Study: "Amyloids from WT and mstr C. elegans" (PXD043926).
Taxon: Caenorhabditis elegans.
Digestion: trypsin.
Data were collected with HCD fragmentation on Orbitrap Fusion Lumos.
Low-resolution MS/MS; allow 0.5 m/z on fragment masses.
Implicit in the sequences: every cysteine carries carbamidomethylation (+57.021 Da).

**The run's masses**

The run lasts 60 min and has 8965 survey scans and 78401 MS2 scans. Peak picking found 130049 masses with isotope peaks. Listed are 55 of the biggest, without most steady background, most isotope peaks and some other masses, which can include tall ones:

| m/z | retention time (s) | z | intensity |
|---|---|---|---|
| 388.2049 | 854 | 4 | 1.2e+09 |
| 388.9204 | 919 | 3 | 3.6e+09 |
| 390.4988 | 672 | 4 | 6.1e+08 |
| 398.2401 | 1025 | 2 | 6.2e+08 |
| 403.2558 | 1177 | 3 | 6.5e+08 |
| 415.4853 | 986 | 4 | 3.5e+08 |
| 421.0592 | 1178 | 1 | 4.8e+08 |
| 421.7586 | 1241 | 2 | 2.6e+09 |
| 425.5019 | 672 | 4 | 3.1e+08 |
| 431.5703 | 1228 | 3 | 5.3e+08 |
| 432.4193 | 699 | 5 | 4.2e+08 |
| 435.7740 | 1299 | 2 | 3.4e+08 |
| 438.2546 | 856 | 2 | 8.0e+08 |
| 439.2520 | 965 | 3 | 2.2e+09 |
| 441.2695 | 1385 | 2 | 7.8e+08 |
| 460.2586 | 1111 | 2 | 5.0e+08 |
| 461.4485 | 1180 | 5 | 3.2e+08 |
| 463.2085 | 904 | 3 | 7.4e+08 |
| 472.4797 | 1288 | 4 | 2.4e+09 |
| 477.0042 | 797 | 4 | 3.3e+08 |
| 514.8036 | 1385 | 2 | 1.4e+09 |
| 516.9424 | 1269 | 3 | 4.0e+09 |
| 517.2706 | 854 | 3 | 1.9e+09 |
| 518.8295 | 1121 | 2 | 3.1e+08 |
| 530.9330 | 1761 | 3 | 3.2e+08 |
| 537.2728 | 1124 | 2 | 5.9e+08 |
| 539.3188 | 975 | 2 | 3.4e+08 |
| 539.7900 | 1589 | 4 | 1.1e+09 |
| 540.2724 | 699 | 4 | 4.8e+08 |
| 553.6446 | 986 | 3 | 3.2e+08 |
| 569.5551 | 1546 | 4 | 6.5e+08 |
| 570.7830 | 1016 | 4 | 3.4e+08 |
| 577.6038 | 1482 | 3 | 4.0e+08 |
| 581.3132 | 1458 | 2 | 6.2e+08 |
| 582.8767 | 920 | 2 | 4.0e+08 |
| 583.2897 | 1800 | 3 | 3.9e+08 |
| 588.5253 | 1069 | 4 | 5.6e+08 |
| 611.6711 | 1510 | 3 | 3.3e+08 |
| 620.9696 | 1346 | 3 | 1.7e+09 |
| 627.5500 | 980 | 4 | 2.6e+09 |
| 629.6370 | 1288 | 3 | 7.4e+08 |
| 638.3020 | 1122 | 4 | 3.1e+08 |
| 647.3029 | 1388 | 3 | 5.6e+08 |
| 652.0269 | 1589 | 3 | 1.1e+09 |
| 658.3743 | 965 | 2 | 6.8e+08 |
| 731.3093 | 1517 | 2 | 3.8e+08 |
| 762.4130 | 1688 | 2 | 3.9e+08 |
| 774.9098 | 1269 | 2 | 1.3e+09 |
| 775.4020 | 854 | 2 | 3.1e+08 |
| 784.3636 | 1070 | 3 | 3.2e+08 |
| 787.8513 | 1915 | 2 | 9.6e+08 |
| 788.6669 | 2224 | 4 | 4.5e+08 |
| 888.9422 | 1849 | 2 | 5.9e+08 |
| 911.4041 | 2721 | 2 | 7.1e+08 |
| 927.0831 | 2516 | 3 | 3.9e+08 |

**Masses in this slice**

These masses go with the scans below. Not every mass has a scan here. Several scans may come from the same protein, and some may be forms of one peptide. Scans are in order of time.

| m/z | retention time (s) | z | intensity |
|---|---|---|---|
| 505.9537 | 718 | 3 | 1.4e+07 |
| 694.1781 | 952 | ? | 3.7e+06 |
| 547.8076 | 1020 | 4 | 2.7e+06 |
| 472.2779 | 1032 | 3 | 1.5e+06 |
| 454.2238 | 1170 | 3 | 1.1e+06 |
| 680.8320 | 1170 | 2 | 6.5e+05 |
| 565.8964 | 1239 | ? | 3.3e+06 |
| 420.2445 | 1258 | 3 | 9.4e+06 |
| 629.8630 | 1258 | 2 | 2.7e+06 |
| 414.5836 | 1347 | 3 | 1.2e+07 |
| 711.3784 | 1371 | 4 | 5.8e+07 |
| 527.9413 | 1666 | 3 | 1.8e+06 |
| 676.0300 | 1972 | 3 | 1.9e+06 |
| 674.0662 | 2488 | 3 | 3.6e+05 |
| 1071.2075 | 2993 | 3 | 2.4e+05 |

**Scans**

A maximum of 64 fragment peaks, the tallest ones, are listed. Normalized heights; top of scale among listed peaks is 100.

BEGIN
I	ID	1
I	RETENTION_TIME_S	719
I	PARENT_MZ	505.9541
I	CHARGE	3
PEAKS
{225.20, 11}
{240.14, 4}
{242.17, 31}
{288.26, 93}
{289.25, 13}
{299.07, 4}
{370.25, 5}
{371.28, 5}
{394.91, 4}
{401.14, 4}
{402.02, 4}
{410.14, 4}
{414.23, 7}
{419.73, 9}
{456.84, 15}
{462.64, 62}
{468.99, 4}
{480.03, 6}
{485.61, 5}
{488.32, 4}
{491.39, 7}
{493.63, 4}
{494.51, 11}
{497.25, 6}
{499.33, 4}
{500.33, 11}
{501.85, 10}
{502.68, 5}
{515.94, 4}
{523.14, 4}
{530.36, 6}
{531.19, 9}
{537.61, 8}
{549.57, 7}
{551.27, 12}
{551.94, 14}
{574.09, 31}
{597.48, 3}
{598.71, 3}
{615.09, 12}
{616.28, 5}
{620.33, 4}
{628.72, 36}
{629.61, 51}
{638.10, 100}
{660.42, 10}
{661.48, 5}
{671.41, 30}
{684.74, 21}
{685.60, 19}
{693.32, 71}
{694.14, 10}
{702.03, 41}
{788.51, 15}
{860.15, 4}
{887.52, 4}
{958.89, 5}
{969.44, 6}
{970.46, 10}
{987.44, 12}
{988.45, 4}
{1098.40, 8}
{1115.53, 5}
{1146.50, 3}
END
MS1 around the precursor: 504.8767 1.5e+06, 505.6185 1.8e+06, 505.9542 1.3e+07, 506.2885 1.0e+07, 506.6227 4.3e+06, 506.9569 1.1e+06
Hits:
1) IQQSTAVKEKDIR [secure, 99%]
From: Large ribosomal subunit protein uL6 (rpl-9, Q95Y90)
Identified fragments: 225.20 (b2-NH3) | 242.17 (b2) | 288.26 (y2) | 370.25 (b3) | 394.91 (y6(2+)) | 419.73 (b8-H2O(2+) or y11-H2O(3+)) | 480.03 (y8(2+)) | 500.33 (precursor-H2O(3+)) | 574.09 (y10(2+)) | 615.09 (b11(2+)) | 638.10 (y11(2+)) | 660.42 (y5) | 661.48 (y5+i) | 671.41 (b12(2+)) | 702.03 (y12(2+)) | 788.51 (y6) | 887.52 (y7)

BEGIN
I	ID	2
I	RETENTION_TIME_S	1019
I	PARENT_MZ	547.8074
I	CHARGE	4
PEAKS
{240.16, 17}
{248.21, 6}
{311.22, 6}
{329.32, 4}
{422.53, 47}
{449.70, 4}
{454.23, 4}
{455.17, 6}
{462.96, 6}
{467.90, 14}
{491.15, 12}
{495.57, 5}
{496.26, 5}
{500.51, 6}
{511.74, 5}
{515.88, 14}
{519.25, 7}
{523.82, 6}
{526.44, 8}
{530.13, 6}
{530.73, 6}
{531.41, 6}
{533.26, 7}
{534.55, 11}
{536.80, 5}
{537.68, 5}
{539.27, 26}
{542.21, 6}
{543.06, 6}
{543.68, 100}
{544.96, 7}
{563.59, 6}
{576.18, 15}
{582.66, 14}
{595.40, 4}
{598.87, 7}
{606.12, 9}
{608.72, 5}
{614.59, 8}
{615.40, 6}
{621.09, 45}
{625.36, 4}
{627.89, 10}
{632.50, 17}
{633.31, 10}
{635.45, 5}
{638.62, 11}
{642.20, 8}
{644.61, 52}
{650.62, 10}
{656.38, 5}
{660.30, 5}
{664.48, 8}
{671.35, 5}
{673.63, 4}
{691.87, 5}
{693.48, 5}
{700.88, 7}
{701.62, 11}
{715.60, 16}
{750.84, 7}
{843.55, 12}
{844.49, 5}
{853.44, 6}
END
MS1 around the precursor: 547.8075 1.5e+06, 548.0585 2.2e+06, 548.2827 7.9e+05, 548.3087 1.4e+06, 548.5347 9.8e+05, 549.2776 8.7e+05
Hits:
1) EKAN[+0.9840]GSTVHIGIHPSKVAITK [favoured, 80%]
From: Large ribosomal subunit protein uL24 (rpl-26, Q19869), if the peptide is right
Identified fragments: 240.16 (b2-H2O) | 248.21 (y2) | 311.22 (b3-H2O) | 329.32 (b3) | 467.90 (y13(3+)) | 531.41 (y5) | 534.55 (y15(3+)) | 543.68 (precursor-H2O(4+)) | 576.18 (y11(2+)) | 582.66 (y17(3+)) | 621.09 (y18(3+)) | 632.50 (y12(2+)) | 644.61 (y19(3+)) | 664.48 (b13-H2O(2+)) | 700.88 (y13(2+)) | 843.55 (y8)

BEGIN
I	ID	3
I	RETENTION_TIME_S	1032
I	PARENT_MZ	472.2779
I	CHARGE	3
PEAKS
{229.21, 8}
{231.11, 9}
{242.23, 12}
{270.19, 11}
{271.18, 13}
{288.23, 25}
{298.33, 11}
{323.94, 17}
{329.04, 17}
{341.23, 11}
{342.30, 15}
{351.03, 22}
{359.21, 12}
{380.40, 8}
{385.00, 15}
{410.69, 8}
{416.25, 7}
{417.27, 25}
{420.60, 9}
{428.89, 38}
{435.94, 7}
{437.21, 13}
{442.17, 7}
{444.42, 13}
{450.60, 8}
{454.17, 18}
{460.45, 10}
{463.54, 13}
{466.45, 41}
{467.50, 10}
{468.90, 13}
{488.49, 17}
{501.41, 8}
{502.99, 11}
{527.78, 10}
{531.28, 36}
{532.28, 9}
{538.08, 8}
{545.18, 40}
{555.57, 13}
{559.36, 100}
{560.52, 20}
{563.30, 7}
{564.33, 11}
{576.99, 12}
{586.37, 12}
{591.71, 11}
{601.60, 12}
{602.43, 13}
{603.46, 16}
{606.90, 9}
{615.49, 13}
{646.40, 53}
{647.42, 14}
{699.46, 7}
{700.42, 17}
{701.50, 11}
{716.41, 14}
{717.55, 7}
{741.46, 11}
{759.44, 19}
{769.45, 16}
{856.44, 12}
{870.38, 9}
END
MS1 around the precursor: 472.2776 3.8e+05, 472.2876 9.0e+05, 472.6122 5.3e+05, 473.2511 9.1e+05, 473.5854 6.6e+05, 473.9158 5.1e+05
Hits:
1) RIMSAPLTKELR [secure, 99%]
From: Large ribosomal subunit protein uL24 (rpl-26, Q19869)
Identified fragments: 242.23 (a2) | 270.19 (b2) | 288.23 (y2) | 380.40 (y6(2+)) | 417.27 (y3) | 428.89 (y7(2+)) | 435.94 (b8(2+)) | 466.45 (precursor-H2O(3+)) | 531.28 (a5) | 545.18 (y4) | 559.36 (b5) | 560.52 (b5+i) | 564.33 (b10(2+) or y10-H2O(2+)) | 646.40 (y5) | 647.42 (y5+i) | 759.44 (y6) | 769.45 (b7)

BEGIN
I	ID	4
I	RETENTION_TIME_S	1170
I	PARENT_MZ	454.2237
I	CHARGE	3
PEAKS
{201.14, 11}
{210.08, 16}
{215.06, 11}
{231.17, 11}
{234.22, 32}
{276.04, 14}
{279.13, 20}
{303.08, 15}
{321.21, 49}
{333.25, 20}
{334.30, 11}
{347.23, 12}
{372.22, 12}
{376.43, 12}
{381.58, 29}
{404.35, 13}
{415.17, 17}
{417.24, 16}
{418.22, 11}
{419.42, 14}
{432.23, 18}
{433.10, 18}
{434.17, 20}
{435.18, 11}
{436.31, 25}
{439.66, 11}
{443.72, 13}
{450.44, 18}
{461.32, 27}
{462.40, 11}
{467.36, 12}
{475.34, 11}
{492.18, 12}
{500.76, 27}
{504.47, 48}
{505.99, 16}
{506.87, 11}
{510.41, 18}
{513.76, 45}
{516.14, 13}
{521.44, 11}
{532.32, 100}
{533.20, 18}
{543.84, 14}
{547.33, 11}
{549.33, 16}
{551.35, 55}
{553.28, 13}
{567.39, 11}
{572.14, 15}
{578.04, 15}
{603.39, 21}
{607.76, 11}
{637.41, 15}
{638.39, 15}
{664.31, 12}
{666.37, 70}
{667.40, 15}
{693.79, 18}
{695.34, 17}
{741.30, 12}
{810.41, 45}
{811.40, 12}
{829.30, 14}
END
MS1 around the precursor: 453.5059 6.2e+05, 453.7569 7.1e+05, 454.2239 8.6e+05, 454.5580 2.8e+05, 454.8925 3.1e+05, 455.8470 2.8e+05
Hits:
1) KAFGGAYDVMSSK [secure, 99%]
From: Propionyl-CoA carboxylase beta chain, mitochondrial (pccb-1, Q20676)
Identified fragments: 231.17 (b5(2+)) | 234.22 (y2) | 321.21 (y3) | 347.23 (b3) | 404.35 (b4) | 415.17 (y7(2+)) | 461.32 (b5) | 462.40 (b5+i) | 532.32 (b6) | 533.20 (b6+i) | 551.35 (y5) | 666.37 (y6) | 667.40 (y6+i) | 695.34 (b7) | 810.41 (b8) | 811.40 (b8+i)

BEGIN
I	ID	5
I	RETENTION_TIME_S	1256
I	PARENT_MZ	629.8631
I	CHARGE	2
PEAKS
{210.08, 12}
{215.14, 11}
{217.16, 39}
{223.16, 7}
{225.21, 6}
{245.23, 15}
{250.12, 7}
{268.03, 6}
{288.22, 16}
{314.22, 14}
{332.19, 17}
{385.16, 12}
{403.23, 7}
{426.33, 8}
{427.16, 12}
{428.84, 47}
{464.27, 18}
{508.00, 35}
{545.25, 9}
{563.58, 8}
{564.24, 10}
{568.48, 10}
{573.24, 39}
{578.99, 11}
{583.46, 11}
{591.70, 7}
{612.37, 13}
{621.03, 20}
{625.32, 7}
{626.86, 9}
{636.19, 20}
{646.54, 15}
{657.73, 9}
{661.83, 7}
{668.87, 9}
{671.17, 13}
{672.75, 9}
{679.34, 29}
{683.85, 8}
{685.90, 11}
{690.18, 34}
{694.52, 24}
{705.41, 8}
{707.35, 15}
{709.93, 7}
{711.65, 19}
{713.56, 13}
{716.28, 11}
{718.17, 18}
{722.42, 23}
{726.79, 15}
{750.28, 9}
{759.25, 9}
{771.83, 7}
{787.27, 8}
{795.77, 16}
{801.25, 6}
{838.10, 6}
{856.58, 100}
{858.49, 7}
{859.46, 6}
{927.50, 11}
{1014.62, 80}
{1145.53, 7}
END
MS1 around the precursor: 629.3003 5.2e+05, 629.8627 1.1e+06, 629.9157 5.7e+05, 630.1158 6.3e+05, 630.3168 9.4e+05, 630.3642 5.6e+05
Compared with scan 3, this peptide measures about 156.10 Da lighter. Shared peaks include that scan's y2, y4, y5 and y7(2+). Moved by the same mass: scan 3's b5 to 403.23 (b4 here).
Hits:
1) IMSAPLTKELR [secure, 99%]
From: Large ribosomal subunit protein uL24 (rpl-26, Q19869)
Identified fragments: 217.16 (a2) | 245.23 (b2) | 288.22 (y2) | 314.22 (b3-H2O) | 332.19 (b3) | 385.16 (b4-H2O) | 403.23 (b4) | 428.84 (y7(2+)) | 464.27 (y8(2+)) | 508.00 (y9(2+)) | 545.25 (y4) | 573.24 (y10(2+)) | 621.03 (precursor-H2O(2+)) | 646.54 (y5) | 856.58 (y7) | 927.50 (y8) | 1014.62 (y9) | 1145.53 (y10)

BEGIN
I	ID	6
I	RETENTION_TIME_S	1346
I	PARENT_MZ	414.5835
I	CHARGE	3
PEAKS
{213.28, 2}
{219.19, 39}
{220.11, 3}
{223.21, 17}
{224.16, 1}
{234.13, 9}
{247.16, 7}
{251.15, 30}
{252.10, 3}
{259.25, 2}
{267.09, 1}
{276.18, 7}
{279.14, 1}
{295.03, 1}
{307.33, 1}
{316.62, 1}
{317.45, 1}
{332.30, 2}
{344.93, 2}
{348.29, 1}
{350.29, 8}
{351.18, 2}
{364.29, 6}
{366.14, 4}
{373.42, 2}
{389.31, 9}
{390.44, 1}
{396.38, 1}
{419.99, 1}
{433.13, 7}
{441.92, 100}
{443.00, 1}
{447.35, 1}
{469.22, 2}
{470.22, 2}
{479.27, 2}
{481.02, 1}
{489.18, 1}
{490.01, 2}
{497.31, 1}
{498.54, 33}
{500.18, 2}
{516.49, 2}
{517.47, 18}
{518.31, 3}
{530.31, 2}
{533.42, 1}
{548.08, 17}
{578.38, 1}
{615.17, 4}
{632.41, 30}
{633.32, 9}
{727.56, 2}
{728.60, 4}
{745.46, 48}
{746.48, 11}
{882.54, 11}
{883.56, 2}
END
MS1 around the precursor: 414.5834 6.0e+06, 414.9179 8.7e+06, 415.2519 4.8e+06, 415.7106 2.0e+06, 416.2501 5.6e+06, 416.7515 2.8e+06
Hits:
1) FVIHIDKITR [secure, 99%]
From: Large ribosomal subunit protein uL24 (rpl-26, Q19869)
Identified fragments: 219.19 (a2) | 247.16 (b2) | 276.18 (y2) | 364.29 (y6-H2O(2+)) | 389.31 (y3) | 390.44 (y3+i) | 441.92 (y7(2+)) | 479.27 (b4-H2O) | 498.54 (y8(2+)) | 517.47 (y4) | 518.31 (y4+i) | 548.08 (y9(2+)) | 632.41 (y5) | 633.32 (y5+i) | 745.46 (y6) | 746.48 (y6+i) | 882.54 (y7) | 883.56 (y7+i)

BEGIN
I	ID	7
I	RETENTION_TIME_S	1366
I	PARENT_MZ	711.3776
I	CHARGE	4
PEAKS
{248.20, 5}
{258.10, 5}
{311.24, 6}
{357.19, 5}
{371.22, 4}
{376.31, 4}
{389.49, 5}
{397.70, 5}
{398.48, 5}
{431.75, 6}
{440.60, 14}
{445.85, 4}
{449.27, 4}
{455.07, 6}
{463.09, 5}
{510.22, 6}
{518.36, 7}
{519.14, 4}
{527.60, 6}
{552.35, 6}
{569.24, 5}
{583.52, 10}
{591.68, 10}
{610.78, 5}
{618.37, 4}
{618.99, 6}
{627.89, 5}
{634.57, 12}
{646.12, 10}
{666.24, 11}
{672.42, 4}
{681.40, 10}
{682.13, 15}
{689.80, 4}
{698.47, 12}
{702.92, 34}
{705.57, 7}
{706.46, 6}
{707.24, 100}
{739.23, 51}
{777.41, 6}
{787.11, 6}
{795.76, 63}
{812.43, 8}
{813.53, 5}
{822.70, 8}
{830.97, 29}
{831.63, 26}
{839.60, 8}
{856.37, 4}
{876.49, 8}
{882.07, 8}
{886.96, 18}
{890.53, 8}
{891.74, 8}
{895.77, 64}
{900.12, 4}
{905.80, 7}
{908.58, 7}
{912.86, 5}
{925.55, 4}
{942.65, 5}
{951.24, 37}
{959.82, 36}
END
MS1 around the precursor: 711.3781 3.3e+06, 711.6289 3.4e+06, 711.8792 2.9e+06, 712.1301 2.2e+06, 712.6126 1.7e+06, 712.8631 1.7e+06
Hits: no reliable match

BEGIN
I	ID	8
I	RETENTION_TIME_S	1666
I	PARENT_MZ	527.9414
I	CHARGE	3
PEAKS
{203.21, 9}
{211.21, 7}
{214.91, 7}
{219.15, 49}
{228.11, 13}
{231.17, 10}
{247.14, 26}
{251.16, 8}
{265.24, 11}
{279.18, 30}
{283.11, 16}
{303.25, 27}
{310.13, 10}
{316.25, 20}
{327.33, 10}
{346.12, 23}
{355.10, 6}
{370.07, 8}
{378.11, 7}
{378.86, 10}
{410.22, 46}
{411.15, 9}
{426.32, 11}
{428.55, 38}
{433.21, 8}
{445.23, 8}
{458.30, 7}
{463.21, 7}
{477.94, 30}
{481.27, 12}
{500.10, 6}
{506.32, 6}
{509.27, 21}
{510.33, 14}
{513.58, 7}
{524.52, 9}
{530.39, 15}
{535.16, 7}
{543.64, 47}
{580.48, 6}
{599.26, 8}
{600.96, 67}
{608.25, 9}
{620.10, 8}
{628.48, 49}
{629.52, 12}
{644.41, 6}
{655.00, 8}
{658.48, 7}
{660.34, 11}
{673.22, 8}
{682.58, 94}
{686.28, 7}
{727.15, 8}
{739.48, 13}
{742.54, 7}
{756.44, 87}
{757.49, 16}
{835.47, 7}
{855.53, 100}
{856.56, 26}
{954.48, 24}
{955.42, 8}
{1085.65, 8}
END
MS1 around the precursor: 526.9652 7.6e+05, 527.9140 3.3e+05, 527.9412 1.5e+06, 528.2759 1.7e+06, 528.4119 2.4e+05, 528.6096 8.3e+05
Hits:
1) AFYDMVVQVPEKR [secure, 99%]
From: Ectonucleotide pyrophosphatase/phosphodiesterase family member 6 (CELE_T03G6.3, Q22129)
Identified fragments: 219.15 (b2) | 265.24 (y4(2+)) | 303.25 (y2) | 355.10 (b6-H2O(2+)) | 378.86 (y6(2+)) | 428.55 (y7(2+)) | 477.94 (y8(2+) or b8(2+)) | 543.64 (y9(2+)) | 600.96 (y10(2+)) | 628.48 (y5) | 629.52 (y5+i) | 682.58 (y11(2+)) | 739.48 (y6-NH3) | 756.44 (y6) | 757.49 (y6+i) | 855.53 (y7) | 856.56 (y7+i) | 954.48 (b8) | 955.42 (b8+i) | 1085.65 (y9)

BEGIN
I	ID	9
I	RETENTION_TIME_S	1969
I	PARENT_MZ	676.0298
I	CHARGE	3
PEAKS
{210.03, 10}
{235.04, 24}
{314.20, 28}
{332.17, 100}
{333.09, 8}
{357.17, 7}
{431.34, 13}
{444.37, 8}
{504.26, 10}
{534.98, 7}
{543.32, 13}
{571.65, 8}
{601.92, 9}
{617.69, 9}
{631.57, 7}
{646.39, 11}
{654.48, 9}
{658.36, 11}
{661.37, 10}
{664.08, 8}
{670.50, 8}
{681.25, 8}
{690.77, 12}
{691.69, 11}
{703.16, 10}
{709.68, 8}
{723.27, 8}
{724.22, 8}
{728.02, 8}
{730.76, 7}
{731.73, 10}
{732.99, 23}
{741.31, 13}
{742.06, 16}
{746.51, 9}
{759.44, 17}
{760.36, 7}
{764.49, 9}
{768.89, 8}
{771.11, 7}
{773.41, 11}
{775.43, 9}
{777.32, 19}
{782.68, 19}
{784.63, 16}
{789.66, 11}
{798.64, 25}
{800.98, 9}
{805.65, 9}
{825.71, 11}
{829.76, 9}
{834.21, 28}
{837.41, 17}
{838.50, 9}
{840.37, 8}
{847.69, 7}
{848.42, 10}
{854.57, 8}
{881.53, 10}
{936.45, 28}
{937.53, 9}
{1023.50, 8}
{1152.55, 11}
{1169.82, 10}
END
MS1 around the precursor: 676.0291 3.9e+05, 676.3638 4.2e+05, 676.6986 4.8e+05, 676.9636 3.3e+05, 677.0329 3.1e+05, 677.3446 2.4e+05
Hits:
1) KFLDGIYVSEKTTIVPTD [secure, 99%]
From: Large ribosomal subunit protein uL6 (rpl-9, Q95Y90)
Identified fragments: 235.04 (y2) | 332.17 (y3) | 504.26 (b4) | 543.32 (b5-H2O) | 646.39 (a6) | 732.99 (b13-H2O(2+)) | 742.06 (b13(2+)) | 746.51 (y7) | 798.64 (b14(2+)) | 837.41 (b7) | 838.50 (b7+i) | 848.42 (b15(2+)) | 936.45 (b8) | 937.53 (b8+i) | 1023.50 (b9) | 1152.55 (b10)

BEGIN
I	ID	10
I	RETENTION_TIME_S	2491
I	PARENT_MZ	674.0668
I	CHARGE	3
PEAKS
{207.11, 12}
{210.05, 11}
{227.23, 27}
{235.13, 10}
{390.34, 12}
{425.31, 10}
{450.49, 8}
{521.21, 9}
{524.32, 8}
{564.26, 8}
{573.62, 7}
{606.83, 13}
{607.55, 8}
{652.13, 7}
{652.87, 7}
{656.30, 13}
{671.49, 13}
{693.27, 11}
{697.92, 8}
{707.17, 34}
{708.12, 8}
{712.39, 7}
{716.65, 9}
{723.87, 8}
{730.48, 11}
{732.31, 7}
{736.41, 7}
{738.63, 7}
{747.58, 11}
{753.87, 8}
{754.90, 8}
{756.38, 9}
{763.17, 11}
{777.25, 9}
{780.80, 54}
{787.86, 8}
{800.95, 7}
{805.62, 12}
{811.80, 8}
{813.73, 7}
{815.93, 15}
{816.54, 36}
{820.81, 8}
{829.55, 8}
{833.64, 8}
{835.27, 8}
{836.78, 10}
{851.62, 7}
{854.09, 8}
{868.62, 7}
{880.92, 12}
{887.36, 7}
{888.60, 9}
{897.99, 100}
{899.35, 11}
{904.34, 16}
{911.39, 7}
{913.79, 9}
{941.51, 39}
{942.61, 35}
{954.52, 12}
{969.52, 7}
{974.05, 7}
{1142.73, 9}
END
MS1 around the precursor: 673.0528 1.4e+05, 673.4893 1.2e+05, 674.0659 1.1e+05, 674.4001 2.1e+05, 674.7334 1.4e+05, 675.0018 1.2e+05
Hits:
1) LLYAFAEATVPKITIITR [secure, 99%]
From: Propionyl-CoA carboxylase beta chain, mitochondrial (pccb-1, Q20676)
Identified fragments: 227.23 (b2) | 390.34 (b3) | 521.21 (y9(2+)) | 606.83 (y11(2+)) | 652.87 (b12(2+)) | 671.49 (y12(2+)) | 697.92 (y13-H2O(2+)) | 707.17 (y13(2+)) | 716.65 (y6) | 780.80 (y14(2+)) | 815.93 (y15(2+)) | 888.60 (y16-H2O(2+)) | 897.99 (y16(2+)) | 941.51 (y8) | 954.52 (y17(2+))

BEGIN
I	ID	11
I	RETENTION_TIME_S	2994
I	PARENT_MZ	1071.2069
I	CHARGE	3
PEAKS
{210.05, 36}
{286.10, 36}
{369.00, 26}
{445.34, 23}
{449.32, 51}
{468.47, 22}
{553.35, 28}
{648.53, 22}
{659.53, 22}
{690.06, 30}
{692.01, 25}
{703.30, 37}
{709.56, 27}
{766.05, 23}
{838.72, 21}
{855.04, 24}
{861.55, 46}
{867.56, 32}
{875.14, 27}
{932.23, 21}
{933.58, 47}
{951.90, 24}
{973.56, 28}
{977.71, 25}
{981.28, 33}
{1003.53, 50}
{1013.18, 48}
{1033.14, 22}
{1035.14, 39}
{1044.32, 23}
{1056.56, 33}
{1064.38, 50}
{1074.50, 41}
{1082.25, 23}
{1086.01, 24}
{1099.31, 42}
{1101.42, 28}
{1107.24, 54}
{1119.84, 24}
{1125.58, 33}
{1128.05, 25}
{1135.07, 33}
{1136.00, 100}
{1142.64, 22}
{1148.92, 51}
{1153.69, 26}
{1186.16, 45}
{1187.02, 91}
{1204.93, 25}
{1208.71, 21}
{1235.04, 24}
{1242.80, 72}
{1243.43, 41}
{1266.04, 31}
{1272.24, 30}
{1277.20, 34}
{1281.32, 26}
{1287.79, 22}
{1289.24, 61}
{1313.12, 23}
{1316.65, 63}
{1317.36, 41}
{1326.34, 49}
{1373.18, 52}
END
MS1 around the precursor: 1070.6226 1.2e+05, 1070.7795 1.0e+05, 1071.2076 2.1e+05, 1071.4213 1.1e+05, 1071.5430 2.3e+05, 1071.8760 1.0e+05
Hits:
1) DTSYLFITGPDVVKAVTNEEVTQEELGGAK selected as M+1 [probable, 85%]
From: Propionyl-CoA carboxylase beta chain, mitochondrial (pccb-1, Q20676)
Identified fragments: 286.10 (b3-H2O) | 445.34 (y5) | 703.30 (y7) | 932.23 (y9) | 951.90 (y18(2+)) | 1107.24 (y21(2+)) | 1136.00 (y22(2+)) | 1142.64 (y11-H2O) | 1186.16 (y23(2+)) | 1242.80 (y24(2+)) | 1316.65 (y25(2+)) | 1373.18 (y26(2+))

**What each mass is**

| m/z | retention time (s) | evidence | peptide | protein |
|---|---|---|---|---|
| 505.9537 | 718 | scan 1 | IQQSTAVKEKDIR | rpl-9 |
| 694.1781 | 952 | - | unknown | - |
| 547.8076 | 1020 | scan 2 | EKAN[+0.9840]GSTVHIGIHPSKVAITK (uncertain) | rpl-26, if the peptide is right |
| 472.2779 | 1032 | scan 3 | RIMSAPLTKELR | rpl-26 |
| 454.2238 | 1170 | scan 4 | KAFGGAYDVMSSK | pccb-1 |
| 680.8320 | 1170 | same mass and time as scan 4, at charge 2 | KAFGGAYDVMSSK | pccb-1 |
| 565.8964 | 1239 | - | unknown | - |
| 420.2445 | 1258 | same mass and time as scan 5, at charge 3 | IMSAPLTKELR | rpl-26 |
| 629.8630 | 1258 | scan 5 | IMSAPLTKELR | rpl-26 |
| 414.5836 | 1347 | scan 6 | FVIHIDKITR | rpl-26 |
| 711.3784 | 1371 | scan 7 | unknown | - |
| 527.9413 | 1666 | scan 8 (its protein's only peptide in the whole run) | AFYDMVVQVPEKR | Ectonucleotide pyrophosphatase/phosphodiesterase family member 6 (Q22129) (rests on one peptide) |
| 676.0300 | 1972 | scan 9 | KFLDGIYVSEKTTIVPTD | rpl-9 |
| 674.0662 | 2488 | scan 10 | LLYAFAEATVPKITIITR | pccb-1 |
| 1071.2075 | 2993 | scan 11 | DTSYLFITGPDVVKAVTNEEVTQEELGGAK selected as M+1 | pccb-1 |

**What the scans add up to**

- Scans 1 and 9: 2 peptides of Large ribosomal subunit protein uL6 (rpl-9, Q95Y90). These scans cover residues 159-189 of its 189 residues.
- Scans 3, 5 and 6: 3 peptides of Large ribosomal subunit protein uL24 (rpl-26, Q19869). These scans cover residues 28-39 and 77-86 of its 142 residues. Scan 2 may belong here too.
- Scans 4, 10 and 11: 3 peptides of Propionyl-CoA carboxylase beta chain, mitochondrial (pccb-1, Q20676). These scans cover residues 215-244 and 411-441 of its 536 residues.